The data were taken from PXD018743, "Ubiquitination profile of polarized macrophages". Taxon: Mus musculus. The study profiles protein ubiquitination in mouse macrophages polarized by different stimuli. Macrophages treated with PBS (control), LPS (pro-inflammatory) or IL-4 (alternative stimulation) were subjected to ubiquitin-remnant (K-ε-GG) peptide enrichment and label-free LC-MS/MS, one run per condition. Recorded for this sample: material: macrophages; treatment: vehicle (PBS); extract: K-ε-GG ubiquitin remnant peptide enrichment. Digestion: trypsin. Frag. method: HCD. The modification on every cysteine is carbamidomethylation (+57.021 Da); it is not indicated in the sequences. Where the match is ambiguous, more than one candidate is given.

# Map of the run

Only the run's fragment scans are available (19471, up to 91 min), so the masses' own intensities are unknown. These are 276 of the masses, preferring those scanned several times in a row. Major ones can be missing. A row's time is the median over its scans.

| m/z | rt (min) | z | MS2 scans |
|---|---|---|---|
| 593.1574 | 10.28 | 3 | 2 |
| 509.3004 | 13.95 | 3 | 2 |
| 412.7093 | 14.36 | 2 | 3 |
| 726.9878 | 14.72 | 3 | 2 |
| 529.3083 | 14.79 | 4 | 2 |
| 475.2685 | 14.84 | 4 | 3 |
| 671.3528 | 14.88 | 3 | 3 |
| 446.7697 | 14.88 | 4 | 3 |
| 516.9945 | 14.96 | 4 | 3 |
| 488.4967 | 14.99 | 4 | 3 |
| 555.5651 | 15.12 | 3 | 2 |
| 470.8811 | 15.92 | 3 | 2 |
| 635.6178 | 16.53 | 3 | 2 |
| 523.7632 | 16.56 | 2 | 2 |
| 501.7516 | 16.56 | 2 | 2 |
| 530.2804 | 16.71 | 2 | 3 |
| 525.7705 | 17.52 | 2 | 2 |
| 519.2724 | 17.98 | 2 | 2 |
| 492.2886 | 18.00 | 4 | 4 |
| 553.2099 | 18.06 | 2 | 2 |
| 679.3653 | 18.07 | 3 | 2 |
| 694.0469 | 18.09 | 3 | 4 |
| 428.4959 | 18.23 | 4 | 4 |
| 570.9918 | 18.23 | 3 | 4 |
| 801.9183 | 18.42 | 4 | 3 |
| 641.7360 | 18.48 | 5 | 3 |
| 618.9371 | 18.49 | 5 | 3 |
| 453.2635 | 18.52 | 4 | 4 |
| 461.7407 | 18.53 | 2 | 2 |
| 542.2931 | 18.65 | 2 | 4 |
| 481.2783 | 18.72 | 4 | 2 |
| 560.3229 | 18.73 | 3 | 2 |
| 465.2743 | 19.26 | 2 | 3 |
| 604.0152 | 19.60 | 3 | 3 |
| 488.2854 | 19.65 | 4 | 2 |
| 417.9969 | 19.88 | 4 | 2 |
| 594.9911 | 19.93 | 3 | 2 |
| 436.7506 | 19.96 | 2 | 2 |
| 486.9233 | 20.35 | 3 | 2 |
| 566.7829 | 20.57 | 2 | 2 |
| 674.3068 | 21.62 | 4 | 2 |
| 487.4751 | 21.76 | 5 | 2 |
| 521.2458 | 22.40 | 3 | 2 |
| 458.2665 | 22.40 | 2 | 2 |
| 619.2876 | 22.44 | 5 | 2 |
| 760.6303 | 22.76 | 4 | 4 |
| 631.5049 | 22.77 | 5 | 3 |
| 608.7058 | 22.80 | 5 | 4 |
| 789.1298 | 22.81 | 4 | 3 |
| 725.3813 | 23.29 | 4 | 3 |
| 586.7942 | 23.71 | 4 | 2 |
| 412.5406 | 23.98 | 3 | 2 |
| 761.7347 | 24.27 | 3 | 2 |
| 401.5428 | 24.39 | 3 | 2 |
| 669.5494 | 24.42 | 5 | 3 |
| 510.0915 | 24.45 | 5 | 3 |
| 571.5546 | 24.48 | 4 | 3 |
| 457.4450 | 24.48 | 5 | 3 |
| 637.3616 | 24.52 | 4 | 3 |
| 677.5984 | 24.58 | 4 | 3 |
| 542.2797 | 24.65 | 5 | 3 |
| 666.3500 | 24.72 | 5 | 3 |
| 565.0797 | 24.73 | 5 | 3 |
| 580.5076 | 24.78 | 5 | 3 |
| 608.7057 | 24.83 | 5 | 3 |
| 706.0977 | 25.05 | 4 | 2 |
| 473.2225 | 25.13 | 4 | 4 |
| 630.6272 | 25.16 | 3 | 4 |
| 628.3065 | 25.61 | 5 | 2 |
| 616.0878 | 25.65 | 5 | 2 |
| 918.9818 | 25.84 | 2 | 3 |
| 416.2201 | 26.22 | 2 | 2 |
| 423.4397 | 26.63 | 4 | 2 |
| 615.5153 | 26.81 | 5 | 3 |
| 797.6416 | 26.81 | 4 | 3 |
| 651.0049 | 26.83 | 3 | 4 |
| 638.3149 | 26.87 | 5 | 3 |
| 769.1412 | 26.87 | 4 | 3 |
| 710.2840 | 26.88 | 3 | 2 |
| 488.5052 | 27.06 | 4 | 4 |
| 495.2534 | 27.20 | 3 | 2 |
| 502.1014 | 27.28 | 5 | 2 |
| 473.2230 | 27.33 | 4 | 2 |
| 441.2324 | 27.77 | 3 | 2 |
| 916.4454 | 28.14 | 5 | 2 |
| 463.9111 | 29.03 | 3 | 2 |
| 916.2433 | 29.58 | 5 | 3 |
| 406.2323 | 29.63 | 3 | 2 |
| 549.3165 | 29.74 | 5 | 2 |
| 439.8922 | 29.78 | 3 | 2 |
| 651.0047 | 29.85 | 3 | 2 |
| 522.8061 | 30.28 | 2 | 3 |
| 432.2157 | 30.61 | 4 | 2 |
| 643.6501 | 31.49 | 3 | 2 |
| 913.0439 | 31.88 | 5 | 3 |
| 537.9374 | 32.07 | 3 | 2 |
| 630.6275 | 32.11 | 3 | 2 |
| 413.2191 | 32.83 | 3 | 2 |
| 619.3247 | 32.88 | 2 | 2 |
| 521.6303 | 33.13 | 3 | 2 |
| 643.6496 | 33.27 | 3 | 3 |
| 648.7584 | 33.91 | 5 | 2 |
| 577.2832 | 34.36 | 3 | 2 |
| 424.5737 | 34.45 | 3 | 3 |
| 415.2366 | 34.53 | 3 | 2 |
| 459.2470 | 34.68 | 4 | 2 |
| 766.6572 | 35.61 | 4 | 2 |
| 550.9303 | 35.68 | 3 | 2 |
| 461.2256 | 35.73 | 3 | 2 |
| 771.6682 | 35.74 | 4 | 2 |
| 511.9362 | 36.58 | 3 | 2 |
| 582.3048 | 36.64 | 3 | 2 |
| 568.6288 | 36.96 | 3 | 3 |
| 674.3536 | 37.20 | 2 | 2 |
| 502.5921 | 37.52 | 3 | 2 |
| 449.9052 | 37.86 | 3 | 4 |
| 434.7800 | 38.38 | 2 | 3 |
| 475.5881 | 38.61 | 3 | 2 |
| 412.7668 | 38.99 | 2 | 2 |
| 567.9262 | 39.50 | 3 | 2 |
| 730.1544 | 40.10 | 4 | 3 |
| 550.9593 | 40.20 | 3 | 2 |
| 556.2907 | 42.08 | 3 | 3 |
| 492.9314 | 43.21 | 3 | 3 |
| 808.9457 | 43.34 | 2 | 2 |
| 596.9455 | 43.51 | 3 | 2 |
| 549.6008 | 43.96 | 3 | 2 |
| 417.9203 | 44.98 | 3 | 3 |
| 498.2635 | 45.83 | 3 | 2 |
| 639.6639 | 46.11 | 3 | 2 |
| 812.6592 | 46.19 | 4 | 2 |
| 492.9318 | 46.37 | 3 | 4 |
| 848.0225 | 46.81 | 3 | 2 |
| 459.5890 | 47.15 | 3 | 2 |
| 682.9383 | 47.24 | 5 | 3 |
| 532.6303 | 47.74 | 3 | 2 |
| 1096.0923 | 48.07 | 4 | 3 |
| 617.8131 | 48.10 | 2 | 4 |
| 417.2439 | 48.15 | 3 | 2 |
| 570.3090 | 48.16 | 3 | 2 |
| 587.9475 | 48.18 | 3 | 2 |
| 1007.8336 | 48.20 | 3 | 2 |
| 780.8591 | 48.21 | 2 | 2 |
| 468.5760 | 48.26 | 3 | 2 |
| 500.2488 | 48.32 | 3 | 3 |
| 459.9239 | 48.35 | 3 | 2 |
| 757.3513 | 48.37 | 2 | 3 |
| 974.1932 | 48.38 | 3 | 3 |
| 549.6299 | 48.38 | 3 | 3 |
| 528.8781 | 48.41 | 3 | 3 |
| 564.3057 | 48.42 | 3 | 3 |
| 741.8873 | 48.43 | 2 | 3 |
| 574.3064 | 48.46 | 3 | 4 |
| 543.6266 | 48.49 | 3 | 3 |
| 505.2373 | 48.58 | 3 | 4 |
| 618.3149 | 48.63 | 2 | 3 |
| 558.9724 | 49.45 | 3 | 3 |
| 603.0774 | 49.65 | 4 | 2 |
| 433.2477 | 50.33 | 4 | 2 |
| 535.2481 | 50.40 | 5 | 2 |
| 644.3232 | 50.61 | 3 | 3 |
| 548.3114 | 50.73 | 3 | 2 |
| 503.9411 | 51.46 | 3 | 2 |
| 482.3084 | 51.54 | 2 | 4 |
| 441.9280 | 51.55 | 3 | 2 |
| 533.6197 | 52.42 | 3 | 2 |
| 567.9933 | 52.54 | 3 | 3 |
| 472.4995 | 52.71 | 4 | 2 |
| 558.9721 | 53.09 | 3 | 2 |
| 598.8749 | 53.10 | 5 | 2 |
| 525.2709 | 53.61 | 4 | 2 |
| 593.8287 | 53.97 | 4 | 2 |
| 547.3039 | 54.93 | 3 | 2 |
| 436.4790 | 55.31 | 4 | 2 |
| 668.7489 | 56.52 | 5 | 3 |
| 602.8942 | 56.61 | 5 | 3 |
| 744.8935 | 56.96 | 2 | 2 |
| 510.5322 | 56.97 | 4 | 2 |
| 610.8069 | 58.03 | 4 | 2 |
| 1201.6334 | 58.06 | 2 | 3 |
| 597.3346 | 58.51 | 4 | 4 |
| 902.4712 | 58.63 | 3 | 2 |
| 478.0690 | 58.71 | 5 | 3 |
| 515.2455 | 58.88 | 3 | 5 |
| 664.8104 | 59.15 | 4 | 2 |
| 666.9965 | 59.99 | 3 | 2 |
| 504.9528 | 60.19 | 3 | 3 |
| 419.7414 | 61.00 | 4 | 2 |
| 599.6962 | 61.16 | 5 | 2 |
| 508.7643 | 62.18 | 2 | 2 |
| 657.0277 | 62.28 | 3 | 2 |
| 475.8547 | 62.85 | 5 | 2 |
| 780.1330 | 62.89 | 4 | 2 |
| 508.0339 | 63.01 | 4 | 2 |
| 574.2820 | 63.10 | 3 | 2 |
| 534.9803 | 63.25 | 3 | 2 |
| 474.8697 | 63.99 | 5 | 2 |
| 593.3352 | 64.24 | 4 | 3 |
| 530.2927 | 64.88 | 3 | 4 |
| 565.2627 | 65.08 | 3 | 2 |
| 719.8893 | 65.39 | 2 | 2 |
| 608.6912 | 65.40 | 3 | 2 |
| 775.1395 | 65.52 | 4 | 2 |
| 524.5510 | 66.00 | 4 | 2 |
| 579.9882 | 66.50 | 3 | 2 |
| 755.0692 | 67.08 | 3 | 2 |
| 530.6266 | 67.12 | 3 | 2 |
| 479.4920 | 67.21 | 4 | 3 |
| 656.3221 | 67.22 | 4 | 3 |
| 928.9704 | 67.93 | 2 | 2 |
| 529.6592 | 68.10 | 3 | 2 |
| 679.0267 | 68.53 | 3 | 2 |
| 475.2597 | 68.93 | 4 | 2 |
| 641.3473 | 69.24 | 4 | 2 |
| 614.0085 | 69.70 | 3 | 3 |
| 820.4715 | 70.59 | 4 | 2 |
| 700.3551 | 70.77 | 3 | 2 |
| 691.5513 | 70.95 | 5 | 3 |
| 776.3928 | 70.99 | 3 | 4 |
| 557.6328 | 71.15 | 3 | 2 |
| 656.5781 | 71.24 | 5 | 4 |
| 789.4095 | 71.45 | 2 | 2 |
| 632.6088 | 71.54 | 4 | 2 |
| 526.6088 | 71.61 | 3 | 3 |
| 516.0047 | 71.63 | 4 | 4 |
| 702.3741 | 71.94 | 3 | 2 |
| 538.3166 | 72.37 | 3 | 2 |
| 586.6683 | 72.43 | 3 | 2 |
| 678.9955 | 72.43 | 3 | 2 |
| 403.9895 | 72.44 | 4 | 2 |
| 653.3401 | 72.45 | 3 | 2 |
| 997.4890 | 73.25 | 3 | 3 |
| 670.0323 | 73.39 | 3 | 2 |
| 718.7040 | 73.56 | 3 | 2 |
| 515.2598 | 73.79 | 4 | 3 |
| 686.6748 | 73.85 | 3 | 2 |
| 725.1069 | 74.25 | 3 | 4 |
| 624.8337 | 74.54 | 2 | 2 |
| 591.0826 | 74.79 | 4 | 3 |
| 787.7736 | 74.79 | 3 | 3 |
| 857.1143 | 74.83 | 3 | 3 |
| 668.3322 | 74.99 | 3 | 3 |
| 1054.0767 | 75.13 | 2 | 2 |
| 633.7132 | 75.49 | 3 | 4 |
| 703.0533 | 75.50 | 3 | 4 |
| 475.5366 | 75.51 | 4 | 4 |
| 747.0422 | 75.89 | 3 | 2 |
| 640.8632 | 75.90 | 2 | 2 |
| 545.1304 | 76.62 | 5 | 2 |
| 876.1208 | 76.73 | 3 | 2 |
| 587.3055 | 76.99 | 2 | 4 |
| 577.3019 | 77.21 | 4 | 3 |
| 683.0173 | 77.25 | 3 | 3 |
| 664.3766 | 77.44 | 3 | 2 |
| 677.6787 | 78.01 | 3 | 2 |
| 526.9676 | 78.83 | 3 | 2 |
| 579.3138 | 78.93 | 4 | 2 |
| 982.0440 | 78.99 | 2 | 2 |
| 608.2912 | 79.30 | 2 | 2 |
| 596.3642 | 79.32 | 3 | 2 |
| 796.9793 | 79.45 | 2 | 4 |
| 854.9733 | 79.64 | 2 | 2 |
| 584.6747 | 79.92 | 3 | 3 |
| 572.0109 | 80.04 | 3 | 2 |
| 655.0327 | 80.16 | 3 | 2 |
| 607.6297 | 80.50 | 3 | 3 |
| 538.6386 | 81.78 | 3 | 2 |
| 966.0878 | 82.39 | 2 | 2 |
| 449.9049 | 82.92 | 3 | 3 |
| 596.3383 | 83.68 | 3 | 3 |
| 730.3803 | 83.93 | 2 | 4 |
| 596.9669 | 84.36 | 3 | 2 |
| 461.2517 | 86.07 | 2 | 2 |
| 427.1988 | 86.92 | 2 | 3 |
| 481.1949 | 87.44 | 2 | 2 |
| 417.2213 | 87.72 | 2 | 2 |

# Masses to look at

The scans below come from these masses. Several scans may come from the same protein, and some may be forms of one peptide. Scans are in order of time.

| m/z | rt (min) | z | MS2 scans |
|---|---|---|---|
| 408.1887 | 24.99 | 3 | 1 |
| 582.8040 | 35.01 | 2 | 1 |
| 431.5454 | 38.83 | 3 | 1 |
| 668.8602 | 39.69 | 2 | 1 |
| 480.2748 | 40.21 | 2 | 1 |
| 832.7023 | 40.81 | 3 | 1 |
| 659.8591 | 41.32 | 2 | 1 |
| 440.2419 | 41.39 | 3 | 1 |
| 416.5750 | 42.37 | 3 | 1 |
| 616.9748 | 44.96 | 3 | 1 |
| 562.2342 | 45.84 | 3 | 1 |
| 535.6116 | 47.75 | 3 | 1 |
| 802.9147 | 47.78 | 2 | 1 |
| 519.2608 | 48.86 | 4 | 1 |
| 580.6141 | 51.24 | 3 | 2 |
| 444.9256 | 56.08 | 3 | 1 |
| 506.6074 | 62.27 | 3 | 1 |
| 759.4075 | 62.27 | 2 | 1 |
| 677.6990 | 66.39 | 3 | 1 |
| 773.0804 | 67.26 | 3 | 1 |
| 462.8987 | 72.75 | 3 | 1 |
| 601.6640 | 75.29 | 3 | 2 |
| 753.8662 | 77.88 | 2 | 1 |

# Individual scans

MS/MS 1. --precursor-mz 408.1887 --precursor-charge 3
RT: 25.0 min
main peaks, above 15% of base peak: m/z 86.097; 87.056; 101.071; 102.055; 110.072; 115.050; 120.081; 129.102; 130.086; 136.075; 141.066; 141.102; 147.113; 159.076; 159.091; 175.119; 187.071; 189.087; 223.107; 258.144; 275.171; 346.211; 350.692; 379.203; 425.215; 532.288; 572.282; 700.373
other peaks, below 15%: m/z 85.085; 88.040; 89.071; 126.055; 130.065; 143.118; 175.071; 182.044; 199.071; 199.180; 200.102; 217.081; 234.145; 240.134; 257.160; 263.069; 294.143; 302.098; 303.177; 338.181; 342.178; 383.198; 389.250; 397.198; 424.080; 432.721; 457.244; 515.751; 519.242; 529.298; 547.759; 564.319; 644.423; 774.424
Assignments:
147.113: y1
275.171: y2
346.211: y3
532.288: y4
774.424: y5
187.071: b2
302.098: b3
129.102: y1-H2O
130.086: y1-NH3
257.160: y2-H2O
258.144: y2-NH3
379.203: y5-NH3 2+
159.076: a2
88.040: Imm-D
101.071: Imm-Q
159.091: Imm-W
Peptide candidates:
1. ADDM[Oxidation]K[GG]WAQK | confident
From: Plasmanylethanolamine desaturase 1 (Peds1, Q99LQ7)

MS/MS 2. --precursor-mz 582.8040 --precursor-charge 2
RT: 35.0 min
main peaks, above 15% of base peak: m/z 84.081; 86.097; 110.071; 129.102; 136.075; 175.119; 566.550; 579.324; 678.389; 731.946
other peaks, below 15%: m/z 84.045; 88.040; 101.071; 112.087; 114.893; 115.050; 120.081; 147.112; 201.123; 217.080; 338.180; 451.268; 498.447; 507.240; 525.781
Assignments:
175.119: y1
338.180: y2
451.268: y3
579.324: y4
678.389: y5
88.040: a1
217.080: a2
84.045: Imm-E-H2O
86.097: Imm-L/I
101.071: Imm-Q
112.087: Imm-R-NH3
136.075: Imm-Y
Peptide candidates:
1. DEK[GG]VQLYR | confident
From: Cytochrome c oxidase subunit 4 isoform 1, mitochondrial (Cox4i1, P19783)

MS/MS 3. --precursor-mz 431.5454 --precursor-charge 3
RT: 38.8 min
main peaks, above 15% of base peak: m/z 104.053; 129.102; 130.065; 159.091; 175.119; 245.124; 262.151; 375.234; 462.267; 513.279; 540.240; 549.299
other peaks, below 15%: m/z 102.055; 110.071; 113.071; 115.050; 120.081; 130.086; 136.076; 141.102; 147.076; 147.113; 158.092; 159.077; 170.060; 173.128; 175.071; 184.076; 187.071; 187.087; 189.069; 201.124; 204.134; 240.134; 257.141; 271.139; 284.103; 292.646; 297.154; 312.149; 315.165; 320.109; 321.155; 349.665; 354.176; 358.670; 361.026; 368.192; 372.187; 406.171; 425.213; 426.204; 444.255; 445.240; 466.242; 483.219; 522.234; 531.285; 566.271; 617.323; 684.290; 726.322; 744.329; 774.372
Assignments:
175.119: y1
262.151: y2
375.234: y3
462.267: y4
549.299: y5
368.192: y6 2+
372.187: b2
744.329: b5
158.092: y1-NH3
245.124: y2-NH3
444.255: y4-H2O
445.240: y4-NH3
531.285: y5-H2O
354.176: b2-H2O
425.213: b3-H2O
540.240: b4-H2O
726.322: b5-H2O
102.055: a1
147.076: internal SS-CO
159.077: internal AD-CO
173.128: internal SL-CO
175.071: internal SS
187.071: internal AD
201.124: internal SL
159.091: Imm-W
Peptide candidates:
1. EK[GG]ADWSSLSR | confident
From: Cytochrome c oxidase subunit 4 isoform 1, mitochondrial (Cox4i1, P19783)

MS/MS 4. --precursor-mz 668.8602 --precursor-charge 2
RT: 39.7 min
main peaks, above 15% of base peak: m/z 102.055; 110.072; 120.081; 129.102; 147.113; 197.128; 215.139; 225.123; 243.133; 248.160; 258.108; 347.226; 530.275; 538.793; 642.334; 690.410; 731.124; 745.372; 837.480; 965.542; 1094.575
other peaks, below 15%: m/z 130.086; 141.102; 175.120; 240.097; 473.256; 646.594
Assignments:
147.113: y1
248.160: y2
347.226: y3
690.410: y5
837.480: y6
965.542: y7
1094.575: y8
243.133: b2
129.102: y1-H2O
130.086: y1-NH3
538.793: y8-H2O 2+
225.123: b2-H2O
102.055: a1
215.139: a2
240.097: internal EQ-H2O
258.108: internal EQ
120.081: Imm-F
Peptide candidates:
1. ELEQFTK[GG]VTK | confident
From: NADH dehydrogenase [ubiquinone] 1 beta subcomplex subunit 10 (Ndufb10, Q9DCS9)

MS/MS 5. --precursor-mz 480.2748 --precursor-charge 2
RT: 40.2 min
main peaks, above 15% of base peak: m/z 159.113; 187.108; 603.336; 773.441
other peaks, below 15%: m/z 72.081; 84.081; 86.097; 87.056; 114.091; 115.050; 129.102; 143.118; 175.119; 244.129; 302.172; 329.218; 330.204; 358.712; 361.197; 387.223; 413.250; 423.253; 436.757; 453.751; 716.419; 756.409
Assignments:
175.119: y1
361.197: y2
603.336: y3
716.419: y4
358.712: y4 2+
773.441: y5
387.223: y5 2+
436.757: y6 2+
187.108: b2
244.129: b3
756.409: y5-NH3
159.113: a2
413.250: internal GLK[GG]
72.081: Imm-V
86.097: Imm-L/I
Peptide candidates:
1. SVGLK[GG]WR | confident
From: Tumor necrosis factor receptor type 1-associated DEATH domain protein (Tradd, Q3U0V2)

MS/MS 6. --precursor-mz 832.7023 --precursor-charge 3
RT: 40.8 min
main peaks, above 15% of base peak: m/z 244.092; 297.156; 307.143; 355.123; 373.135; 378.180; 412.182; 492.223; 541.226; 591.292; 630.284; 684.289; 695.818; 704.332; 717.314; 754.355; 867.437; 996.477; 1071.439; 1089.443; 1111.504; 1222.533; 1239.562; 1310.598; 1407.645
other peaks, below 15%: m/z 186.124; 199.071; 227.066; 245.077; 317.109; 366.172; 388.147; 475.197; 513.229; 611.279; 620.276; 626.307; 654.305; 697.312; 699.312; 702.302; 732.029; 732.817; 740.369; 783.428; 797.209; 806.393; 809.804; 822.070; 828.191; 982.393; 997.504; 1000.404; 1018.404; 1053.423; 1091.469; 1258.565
Assignments:
307.143: y2
378.180: y3
492.223: y4
591.292: y5
754.355: y6
867.437: y7
996.477: y8
1111.504: y9
1239.562: y10
1310.598: y11
1407.645: y12
704.332: y12 2+
245.077: b2
373.135: b3
702.302: b5
1018.404: b9
1089.443: b10
475.197: y4-NH3
1222.533: y10-NH3
611.279: y10-H2O 2+
695.818: y12-NH3 2+
227.066: b2-H2O
355.123: b3-H2O
684.289: b5-H2O
1000.404: b9-H2O
1071.439: b10-H2O
244.092: internal DQ
297.156: internal PAQ
317.109: internal GSGD
412.182: internal PAQD
541.226: internal PAQDE
654.305: internal PAQDEL
Peptide candidates:
1. EDQSK[GG]GSGDAPAQDELYVNACK | confident
From: Allergin-1 (Milr1, Q3TB92)

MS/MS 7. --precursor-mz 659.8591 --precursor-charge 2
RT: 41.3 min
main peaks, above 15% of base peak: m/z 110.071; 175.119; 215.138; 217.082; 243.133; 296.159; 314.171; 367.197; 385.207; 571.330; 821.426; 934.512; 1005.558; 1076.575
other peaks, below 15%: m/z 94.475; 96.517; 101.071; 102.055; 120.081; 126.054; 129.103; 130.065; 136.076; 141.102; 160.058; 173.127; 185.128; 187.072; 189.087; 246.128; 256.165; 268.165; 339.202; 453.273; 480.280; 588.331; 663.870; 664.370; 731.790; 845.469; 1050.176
Assignments:
175.119: y1
571.330: y4
821.426: y6
934.512: y7
1005.558: y8
1076.575: y9
243.133: b2
314.171: b3
385.207: b4
296.159: b3-H2O
367.197: b4-H2O
480.280: b5-H2O
102.055: a1
215.138: a2
185.128: internal LA
256.165: internal LAA
136.076: Imm-Y
Peptide candidates:
1. ELAALYSPGK[GG]R | confident
From: Plasmanylethanolamine desaturase 1 (Peds1, Q99LQ7)

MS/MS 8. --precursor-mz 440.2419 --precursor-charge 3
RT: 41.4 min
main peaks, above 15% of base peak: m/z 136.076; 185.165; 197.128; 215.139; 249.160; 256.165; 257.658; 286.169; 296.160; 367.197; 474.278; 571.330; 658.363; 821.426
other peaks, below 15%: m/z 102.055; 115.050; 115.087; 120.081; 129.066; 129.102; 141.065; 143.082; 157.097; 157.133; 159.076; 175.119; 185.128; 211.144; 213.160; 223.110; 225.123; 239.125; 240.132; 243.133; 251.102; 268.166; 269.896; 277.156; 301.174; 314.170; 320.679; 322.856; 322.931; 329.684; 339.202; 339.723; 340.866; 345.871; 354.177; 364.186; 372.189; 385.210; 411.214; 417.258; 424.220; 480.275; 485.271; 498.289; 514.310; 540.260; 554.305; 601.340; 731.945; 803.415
Same neutral mass as scan 7, in a different charge state and at about the same time. Recurring here: scan 7's b2, b3, b4, y1, y4 and y6.
Assignments:
175.119: y1
417.258: y2
474.278: y3
571.330: y4
286.169: y4 2+
658.363: y5
329.684: y5 2+
821.426: y6
411.214: y6 2+
243.133: b2
314.170: b3
385.210: b4
498.289: b5
554.305: y4-NH3
320.679: y5-H2O 2+
803.415: y6-H2O
225.123: b2-H2O
296.160: b3-H2O
367.197: b4-H2O
480.275: b5-H2O
102.055: a1
215.139: a2
115.087: internal AA-CO
143.082: internal AA
157.133: internal LA-CO
185.128: internal LA
223.110: internal YS-CO
249.160: internal LY-CO
251.102: internal YS
256.165: internal LAA
277.156: internal LY
364.186: internal LYS
136.076: Imm-Y
Peptide candidates:
1. ELAALYSPGK[GG]R | confident
From: Plasmanylethanolamine desaturase 1 (Peds1, Q99LQ7)

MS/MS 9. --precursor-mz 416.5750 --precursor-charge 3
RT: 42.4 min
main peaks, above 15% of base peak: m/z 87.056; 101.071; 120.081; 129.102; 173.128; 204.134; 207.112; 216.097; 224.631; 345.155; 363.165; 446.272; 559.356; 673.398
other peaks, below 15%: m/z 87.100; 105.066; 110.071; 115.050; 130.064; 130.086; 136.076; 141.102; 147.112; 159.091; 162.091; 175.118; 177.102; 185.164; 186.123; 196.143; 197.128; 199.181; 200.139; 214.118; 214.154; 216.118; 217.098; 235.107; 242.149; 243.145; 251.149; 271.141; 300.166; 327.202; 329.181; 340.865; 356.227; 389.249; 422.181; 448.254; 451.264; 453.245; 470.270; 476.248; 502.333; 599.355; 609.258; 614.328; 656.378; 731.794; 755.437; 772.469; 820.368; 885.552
Assignments:
147.112: y1
204.134: y2
446.272: y3
559.356: y4
673.398: y5
772.469: y6
885.552: y7
235.107: b2
363.165: b3
476.248: b4
129.102: y1-H2O
130.086: y1-NH3
186.123: y2-H2O
656.378: y5-NH3
755.437: y6-NH3
217.098: b2-H2O
345.155: b3-H2O
207.112: a2
448.254: a4
214.118: internal VN
214.154: internal QI-CO
216.097: internal SQ
242.149: internal QI
300.166: internal K[GG]G
327.202: internal IVN
329.181: internal SQI
356.227: internal LK[GG]
470.270: internal NLK[GG]
87.056: Imm-N
101.071: Imm-Q
120.081: Imm-F
Peptide candidates:
1. FSQIVNLK[GG]GK | confident
From: Cleavage and polyadenylation specificity factor subunit 2 (Cpsf2, O35218)

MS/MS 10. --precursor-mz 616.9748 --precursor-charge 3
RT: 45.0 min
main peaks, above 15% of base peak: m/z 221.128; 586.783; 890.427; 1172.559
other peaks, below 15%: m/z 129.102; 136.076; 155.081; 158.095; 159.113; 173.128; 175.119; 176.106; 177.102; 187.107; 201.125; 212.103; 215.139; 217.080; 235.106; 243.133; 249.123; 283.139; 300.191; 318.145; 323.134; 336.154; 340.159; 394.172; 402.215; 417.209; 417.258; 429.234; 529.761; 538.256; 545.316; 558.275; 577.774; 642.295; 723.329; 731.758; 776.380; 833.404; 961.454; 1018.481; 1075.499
Assignments:
175.119: y1
417.258: y2
545.316: y3
776.380: y5
833.404: y6
417.209: y6 2+
890.427: y7
961.454: y8
1018.481: y9
1075.499: y10
538.256: y10 2+
1172.559: y11
586.783: y11 2+
249.123: b2
336.154: b3
158.095: y1-NH3
642.295: y12-H2O 2+
318.145: b3-H2O
221.128: a2
155.081: internal PG
159.113: internal SV-CO
187.107: internal SV
212.103: internal PGG
215.139: internal LE-CO
235.106: internal FS
243.133: internal LE
283.139: internal PGGA
300.191: internal SVL
340.159: internal PGGAG
429.234: internal SVLE
Peptide candidates:
1. TFSVLEPGGAGGCAQK[GG]R | confident
From: N-acetylglucosamine-1-phosphodiester alpha-N-acetylglucosaminidase (Nagpa, Q8BJ48)

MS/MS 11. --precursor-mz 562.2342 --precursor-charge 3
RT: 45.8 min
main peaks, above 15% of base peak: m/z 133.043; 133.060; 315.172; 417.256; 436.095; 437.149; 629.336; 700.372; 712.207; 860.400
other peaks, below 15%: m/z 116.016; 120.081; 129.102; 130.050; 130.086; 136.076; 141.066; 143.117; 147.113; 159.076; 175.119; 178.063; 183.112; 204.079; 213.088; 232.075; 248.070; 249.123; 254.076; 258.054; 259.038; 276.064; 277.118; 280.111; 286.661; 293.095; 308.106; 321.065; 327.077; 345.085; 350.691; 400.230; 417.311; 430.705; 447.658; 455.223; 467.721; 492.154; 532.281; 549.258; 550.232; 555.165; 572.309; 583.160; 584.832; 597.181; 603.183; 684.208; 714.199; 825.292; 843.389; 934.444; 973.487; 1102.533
Assignments:
175.119: y1
417.256: y2
532.281: y3
629.336: y4
315.172: y4 2+
700.372: y5
350.691: y5 2+
860.400: y6
430.705: y6 2+
973.487: y7
1102.533: y8
276.064: b2
436.095: b3
583.160: b4
712.207: b5
825.292: b6
400.230: y2-NH3
258.054: b2-H2O
248.070: a2
555.165: a4
684.208: a5
204.079: internal CA-CO
213.088: internal PD
232.075: internal CA
249.123: internal FE-CO
277.118: internal FE
280.111: internal CF-CO
308.106: internal CF
437.149: internal CFE
455.223: internal PDK[GG]
550.232: internal CFEI
597.181: internal CCFE
120.081: Imm-F
133.043: Imm-C(cam)
Peptide candidates:
1. DCCFEICAPDK[GG]R | confident
From: Src kinase-associated phosphoprotein 2 (Skap2, Q3UND0)

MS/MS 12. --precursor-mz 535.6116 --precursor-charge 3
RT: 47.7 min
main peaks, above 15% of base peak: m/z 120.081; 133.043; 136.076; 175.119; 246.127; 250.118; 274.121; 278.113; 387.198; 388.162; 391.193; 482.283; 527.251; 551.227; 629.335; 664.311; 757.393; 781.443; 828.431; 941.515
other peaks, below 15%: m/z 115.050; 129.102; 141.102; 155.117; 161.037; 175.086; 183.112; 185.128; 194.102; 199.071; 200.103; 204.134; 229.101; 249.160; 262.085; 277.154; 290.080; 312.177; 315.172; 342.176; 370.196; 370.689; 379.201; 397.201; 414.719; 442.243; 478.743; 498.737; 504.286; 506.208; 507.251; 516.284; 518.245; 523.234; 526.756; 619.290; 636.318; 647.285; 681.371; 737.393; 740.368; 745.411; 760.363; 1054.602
Assignments:
175.119: y1
387.198: y3
194.102: y3 2+
629.335: y4
315.172: y4 2+
757.393: y5
379.201: y5 2+
828.431: y6
414.719: y6 2+
941.515: y7
1054.602: y8
274.121: b2
388.162: b3
551.227: b4
664.311: b5
740.368: y5-NH3
370.196: y5-H2O 2+
370.689: y5-NH3 2+
647.285: b5-NH3
760.363: b6-NH3
133.043: a1
246.127: a2
523.234: a4
636.318: a5
185.128: internal LA
200.103: internal AQ
249.160: internal YI-CO
250.118: internal NY-CO
277.154: internal YI
278.113: internal NY
442.243: internal AQK[GG]
136.076: Imm-Y
Peptide candidates:
1. CLNYILAQK[GG]PDR | confident
From: Tumor necrosis factor receptor type 1-associated DEATH domain protein (Tradd, Q3U0V2)

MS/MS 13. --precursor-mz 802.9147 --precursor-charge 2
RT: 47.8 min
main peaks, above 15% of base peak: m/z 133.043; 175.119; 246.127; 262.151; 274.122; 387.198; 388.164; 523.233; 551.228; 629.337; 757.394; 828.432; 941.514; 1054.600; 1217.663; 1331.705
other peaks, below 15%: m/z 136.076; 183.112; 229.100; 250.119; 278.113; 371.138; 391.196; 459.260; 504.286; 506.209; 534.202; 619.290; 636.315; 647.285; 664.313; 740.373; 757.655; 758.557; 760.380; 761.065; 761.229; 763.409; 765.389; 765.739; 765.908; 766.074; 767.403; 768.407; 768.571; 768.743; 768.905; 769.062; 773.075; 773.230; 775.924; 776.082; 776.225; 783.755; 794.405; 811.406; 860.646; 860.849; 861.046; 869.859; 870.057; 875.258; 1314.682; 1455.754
The same neutral mass as scan 12, in a different charge state and at about the same time. Shared peaks include that scan's b5, y1, y3, y4, y5, y6, y7 and y8.
Assignments:
175.119: y1
387.198: y3
629.337: y4
757.394: y5
828.432: y6
941.514: y7
1054.600: y8
1217.663: y9
1331.705: y10
274.122: b2
388.164: b3
551.228: b4
664.313: b5
740.373: y5-NH3
811.406: y6-NH3
1314.682: y10-NH3
371.138: b3-NH3
534.202: b4-NH3
647.285: b5-NH3
133.043: a1
246.127: a2
523.233: a4
636.315: a5
794.405: prec-NH3 2+
250.119: internal NY-CO
278.113: internal NY
391.196: internal LNY
136.076: Imm-Y
Peptide candidates:
1. CLNYILAQK[GG]PDR | confident
From: Tumor necrosis factor receptor type 1-associated DEATH domain protein (Tradd, Q3U0V2)

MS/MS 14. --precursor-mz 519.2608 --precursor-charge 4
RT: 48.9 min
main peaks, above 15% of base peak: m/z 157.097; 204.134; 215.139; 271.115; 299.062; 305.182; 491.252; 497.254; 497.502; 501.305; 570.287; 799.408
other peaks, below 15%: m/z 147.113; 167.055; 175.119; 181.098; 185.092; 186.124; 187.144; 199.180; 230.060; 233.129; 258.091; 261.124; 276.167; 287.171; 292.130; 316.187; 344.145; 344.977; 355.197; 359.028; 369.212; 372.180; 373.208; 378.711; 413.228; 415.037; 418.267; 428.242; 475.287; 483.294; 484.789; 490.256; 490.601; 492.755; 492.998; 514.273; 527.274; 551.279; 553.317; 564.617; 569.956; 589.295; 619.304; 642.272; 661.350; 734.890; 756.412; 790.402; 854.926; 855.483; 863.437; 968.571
Assignments: -
Peptide candidates: none found

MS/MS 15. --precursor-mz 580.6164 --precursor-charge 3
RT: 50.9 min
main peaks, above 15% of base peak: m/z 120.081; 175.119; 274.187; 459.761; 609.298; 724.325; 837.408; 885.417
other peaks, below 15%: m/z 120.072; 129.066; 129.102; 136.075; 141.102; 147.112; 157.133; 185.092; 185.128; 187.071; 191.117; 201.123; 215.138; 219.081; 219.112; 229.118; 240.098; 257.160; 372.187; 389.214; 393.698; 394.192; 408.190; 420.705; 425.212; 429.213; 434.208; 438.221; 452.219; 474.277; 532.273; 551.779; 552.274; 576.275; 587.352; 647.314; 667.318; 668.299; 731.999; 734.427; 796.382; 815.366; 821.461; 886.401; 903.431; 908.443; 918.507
Assignments:
175.119: y1
274.187: y2
389.214: y3
552.274: y4
609.298: y5
724.325: y6
837.408: y7
908.443: y8
903.431: b7
452.219: b7 2+
257.160: y2-NH3
372.187: y3-NH3
240.098: b2-NH3
667.318: b5-H2O
668.299: b5-NH3
815.366: b6-NH3
408.190: b6-NH3 2+
885.417: b7-H2O
886.401: b7-NH3
157.133: internal AI-CO
185.128: internal AI
187.071: internal GE
191.117: internal FA-CO
201.123: internal ID-CO
219.112: internal FA
229.118: internal ID
576.275: internal K[GG]GEF
120.081: Imm-F
136.075: Imm-Y
Peptide candidates:
1. QQK[GG]GEFAIDGYDVR | confident
From: Src kinase-associated phosphoprotein 2 (Skap2, Q3UND0)

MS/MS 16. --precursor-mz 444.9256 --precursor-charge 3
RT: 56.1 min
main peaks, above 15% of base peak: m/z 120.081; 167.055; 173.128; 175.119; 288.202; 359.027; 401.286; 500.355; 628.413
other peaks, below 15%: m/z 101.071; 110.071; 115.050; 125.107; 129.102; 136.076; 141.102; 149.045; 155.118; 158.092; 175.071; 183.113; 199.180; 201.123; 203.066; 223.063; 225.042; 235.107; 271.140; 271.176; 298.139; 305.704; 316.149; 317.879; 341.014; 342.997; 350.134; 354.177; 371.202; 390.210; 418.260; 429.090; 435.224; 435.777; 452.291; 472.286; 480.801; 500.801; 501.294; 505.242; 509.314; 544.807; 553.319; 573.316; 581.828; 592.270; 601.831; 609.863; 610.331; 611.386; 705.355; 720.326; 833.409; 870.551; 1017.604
Assignments:
175.119: y1
288.202: y2
401.286: y3
500.355: y4
628.413: y5
870.551: y6
435.777: y6 2+
509.314: y7 2+
201.123: b2
316.149: b3
705.355: b5
833.409: b6
158.092: y1-NH3
271.176: y2-NH3
611.386: y5-NH3
500.801: y7-NH3 2+
601.831: y9-NH3 2+
183.113: b2-H2O
298.139: b3-H2O
173.128: a2
175.071: internal SD-CO
203.066: internal SD
350.134: internal SDF
371.202: internal K[GG]Q
390.210: internal FK[GG]
505.242: internal DFK[GG]
592.270: internal SDFK[GG]
101.071: Imm-Q
120.081: Imm-F
Peptide candidates:
1. LSDFK[GG]QVLLR | confident
From: Cleavage and polyadenylation specificity factor subunit 2 (Cpsf2, O35218)

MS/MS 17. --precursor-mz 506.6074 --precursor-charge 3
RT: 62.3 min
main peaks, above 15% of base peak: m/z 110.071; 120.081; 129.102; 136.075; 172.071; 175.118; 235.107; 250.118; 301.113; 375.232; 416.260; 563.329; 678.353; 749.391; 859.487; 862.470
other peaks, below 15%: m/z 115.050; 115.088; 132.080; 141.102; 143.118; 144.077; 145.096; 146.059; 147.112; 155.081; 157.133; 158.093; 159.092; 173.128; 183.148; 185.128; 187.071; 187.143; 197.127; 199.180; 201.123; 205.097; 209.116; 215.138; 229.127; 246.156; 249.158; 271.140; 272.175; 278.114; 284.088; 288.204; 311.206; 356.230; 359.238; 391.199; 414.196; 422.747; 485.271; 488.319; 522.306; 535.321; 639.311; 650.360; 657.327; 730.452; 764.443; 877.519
Assignments:
175.118: y1
246.156: y2
359.238: y3
416.260: y4
563.329: y5
678.353: y6
749.391: y7
862.470: y8
172.071: b2
301.113: b3
414.196: b4
158.093: y1-NH3
229.127: y2-NH3
284.088: b3-NH3
639.311: b5-NH3
144.077: a2
157.133: internal LA-CO
185.128: internal LA
187.071: internal GE
205.097: internal FG
356.230: internal LK[GG]
485.271: internal ELK[GG]
120.081: Imm-F
Peptide candidates:
1. NGELK[GG]LADFGLAR | confident
From: Cyclin-dependent kinase 5 (Cdk5, P49615)

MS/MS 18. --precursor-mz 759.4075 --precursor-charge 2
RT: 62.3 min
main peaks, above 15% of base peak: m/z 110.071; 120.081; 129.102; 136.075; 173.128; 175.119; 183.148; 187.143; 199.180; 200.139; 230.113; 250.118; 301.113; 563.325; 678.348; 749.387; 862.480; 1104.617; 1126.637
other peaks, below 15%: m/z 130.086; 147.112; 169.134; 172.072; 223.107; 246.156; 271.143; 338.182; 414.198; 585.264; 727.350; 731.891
Same neutral mass as scan 17, at another charge and at about the same time. The peaks in common include scan 17's b3, b4, y1, y2, y5, y6, y7 and y8.
Assignments:
175.119: y1
246.156: y2
563.325: y5
678.348: y6
749.387: y7
862.480: y8
1104.617: y9
172.072: b2
301.113: b3
414.198: b4
120.081: Imm-F
Peptide candidates:
1. NGELK[GG]LADFGLAR | confident
From: Cyclin-dependent kinase 5 (Cdk5, P49615)

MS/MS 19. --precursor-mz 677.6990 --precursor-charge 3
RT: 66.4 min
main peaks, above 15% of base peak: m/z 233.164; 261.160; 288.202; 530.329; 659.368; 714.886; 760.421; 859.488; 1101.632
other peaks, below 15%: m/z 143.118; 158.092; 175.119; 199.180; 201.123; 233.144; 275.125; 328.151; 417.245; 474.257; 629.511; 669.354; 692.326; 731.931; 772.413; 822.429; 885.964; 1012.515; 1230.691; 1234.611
Assignments:
175.119: y1
288.202: y2
417.245: y3
530.329: y4
659.368: y5
760.421: y6
859.488: y7
1101.632: y8
714.886: y11 2+
885.964: y14 2+
261.160: b2
158.092: y1-NH3
233.164: a2
201.123: internal VT
328.151: internal PTE
669.354: internal PTEK[GG]V
Peptide candidates:
1. FLIDNPTEK[GG]VTEIELR | confident
From: Cleavage and polyadenylation specificity factor subunit 2 (Cpsf2, O35218)

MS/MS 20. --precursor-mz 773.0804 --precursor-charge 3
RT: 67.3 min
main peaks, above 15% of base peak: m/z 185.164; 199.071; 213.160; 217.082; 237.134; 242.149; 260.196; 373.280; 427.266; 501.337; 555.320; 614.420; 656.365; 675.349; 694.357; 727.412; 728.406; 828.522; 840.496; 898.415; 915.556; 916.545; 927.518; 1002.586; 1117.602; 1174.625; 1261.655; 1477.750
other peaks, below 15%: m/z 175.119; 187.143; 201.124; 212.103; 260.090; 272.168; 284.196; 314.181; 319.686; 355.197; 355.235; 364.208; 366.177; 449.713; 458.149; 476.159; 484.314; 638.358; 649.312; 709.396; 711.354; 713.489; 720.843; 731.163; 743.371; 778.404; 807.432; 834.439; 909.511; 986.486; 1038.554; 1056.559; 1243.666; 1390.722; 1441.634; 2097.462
Assignments:
260.196: y2
373.280: y3
187.143: y3 2+
501.337: y4
614.420: y5
713.489: y6
828.522: y7
915.556: y8
1002.586: y9
1117.602: y10
1174.625: y11
1261.655: y12
1390.722: y13
1477.750: y14
314.181: b2
427.266: b3
555.320: b4
656.365: b5
727.412: b6
364.208: b6 2+
840.496: b7
927.518: b8
1056.559: b9
484.314: y4-NH3
1243.666: y12-H2O
638.358: b5-H2O
319.686: b5-H2O 2+
709.396: b6-H2O
355.197: b6-H2O 2+
909.511: b8-H2O
1038.554: b9-H2O
649.312: b12-H2O 2+
185.164: internal VL-CO
199.071: internal SE-H2O
201.124: internal LS
213.160: internal VL
217.082: internal SE
242.149: internal LQ
355.235: internal LQI
Peptide candidates:
1. K[GG]ALQTALSESGDSSDVLQILK | confident
From: Tumor necrosis factor receptor type 1-associated DEATH domain protein (Tradd, Q3U0V2)

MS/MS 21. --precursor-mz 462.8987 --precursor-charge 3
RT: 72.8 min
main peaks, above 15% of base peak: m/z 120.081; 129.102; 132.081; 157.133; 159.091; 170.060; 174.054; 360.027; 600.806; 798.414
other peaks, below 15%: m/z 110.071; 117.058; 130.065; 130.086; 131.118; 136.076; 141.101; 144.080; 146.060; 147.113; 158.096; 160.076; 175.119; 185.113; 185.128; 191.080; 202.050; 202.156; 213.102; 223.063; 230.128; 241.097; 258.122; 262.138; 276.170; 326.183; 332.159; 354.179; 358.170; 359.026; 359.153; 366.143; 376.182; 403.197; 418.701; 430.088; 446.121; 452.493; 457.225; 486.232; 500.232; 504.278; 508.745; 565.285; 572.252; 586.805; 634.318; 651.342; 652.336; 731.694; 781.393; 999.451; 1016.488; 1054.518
Assignments:
147.113: y1
262.138: y2
376.182: y3
504.278: y4
651.342: y5
326.183: y5 2+
798.414: y6
1016.488: y7
508.745: y7 2+
565.285: y8 2+
600.806: y9 2+
258.122: b2
129.102: y1-H2O
130.086: y1-NH3
358.170: y3-H2O
359.153: y3-NH3
634.318: y5-NH3
781.393: y6-NH3
999.451: y7-NH3
500.232: y7-NH3 2+
230.128: a2
457.225: prec-NH3 3+
157.133: internal AL-CO
185.128: internal AL
276.170: internal FK
332.159: internal LW[Dioxidation]
366.143: internal W[Dioxidation]F
403.197: internal ALW[Dioxidation]
120.081: Imm-F
159.091: Imm-W
Peptide candidates:
1. WALW[Dioxidation]FFKNDK | probable
From: Eukaryotic translation initiation factor 4E (Eif4e, P63073)

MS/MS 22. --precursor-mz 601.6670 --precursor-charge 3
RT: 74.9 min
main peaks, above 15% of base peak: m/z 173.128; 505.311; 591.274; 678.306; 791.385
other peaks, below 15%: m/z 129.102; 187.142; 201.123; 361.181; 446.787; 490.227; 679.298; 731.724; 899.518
Assignments:
361.181: y3
490.227: y4
591.274: y5
678.306: y6
791.385: y7
201.123: b2
899.518: b7
173.128: a2
Peptide candidates:
1. SLIK[GG]TLELISTEGER | confident
From: Nuclear pore complex protein Nup214 (Nup214, Q80U93)

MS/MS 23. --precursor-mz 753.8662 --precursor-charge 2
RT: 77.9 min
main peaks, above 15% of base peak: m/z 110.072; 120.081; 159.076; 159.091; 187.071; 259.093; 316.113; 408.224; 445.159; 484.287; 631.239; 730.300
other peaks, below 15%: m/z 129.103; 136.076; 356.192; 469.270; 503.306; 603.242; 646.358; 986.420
Assignments:
408.224: y2
187.071: b2
316.113: b3
445.159: b4
631.239: b5
730.300: b6
986.420: b8
159.076: a2
603.242: a5
259.093: internal EE
356.192: internal VQQ
484.287: internal QLK[GG]
120.081: Imm-F
159.091: Imm-W
Peptide candidates:
1. DAEEWVQQLK[GG]F | confident
From: Src kinase-associated phosphoprotein 2 (Skap2, Q3UND0)

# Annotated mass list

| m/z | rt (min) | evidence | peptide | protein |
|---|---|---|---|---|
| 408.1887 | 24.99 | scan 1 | ADDM[Oxidation]K[GG]WAQK | Peds1 |
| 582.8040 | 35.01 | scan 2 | DEK[GG]VQLYR | Cox4i1 |
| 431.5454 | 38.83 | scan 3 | EK[GG]ADWSSLSR | Cox4i1 |
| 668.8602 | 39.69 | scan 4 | ELEQFTK[GG]VTK | Ndufb10 |
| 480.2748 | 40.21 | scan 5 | SVGLK[GG]WR | Tradd |
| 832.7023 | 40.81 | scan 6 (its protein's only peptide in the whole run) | EDQSK[GG]GSGDAPAQDELYVNACK | Milr1 (rests on one peptide) |
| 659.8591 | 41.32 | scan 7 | ELAALYSPGK[GG]R | Peds1 |
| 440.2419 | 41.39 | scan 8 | ELAALYSPGK[GG]R | Peds1 |
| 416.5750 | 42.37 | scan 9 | FSQIVNLK[GG]GK | Cpsf2 |
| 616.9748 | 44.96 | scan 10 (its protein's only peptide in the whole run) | TFSVLEPGGAGGCAQK[GG]R | Nagpa (rests on one peptide) |
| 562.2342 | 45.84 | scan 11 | DCCFEICAPDK[GG]R | Skap2 |
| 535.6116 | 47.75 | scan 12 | CLNYILAQK[GG]PDR | Tradd |
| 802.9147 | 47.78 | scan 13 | CLNYILAQK[GG]PDR | Tradd |
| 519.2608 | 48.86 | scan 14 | unassigned | - |
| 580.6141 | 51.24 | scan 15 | QQK[GG]GEFAIDGYDVR | Skap2 |
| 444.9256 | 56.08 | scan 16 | LSDFK[GG]QVLLR | Cpsf2 |
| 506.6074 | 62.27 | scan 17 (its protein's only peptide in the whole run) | NGELK[GG]LADFGLAR | Cdk5 (rests on one peptide) |
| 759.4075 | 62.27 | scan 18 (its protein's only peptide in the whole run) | NGELK[GG]LADFGLAR | Cdk5 (rests on one peptide) |
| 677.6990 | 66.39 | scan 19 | FLIDNPTEK[GG]VTEIELR | Cpsf2 |
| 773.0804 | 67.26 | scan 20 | K[GG]ALQTALSESGDSSDVLQILK | Tradd |
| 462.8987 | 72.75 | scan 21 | WALW[Dioxidation]FFKNDK | Eif4e |
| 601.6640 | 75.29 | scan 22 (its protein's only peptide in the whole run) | SLIK[GG]TLELISTEGER | Nup214 (rests on one peptide) |
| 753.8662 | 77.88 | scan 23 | DAEEWVQQLK[GG]F | Skap2 |

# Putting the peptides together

- Scans 1, 7 and 8: 2 peptides of Plasmanylethanolamine desaturase 1 (Peds1, Q99LQ7). These scans cover residues 34-44 and 261-269 of its 271 residues.
- Scans 2 and 3: 2 peptides of Cytochrome c oxidase subunit 4 isoform 1, mitochondrial (Cox4i1, P19783). These scans cover residues 66-83 of its 169 residues.
- Scans 5, 12, 13 and 20: 3 peptides of Tumor necrosis factor receptor type 1-associated DEATH domain protein (Tradd, Q3U0V2). These scans cover residues 43-63, 135-146 and 223-229 of its 310 residues.
- Scans 9, 16 and 19: 3 peptides of Cleavage and polyadenylation specificity factor subunit 2 (Cpsf2, O35218). These scans cover residues 131-140, 367-382 and 721-730 of its 782 residues.
- Scans 11, 15 and 23: 3 peptides of Src kinase-associated phosphoprotein 2 (Skap2, Q3UND0). These scans cover residues 159-172, 184-195 and 206-216 of its 358 residues.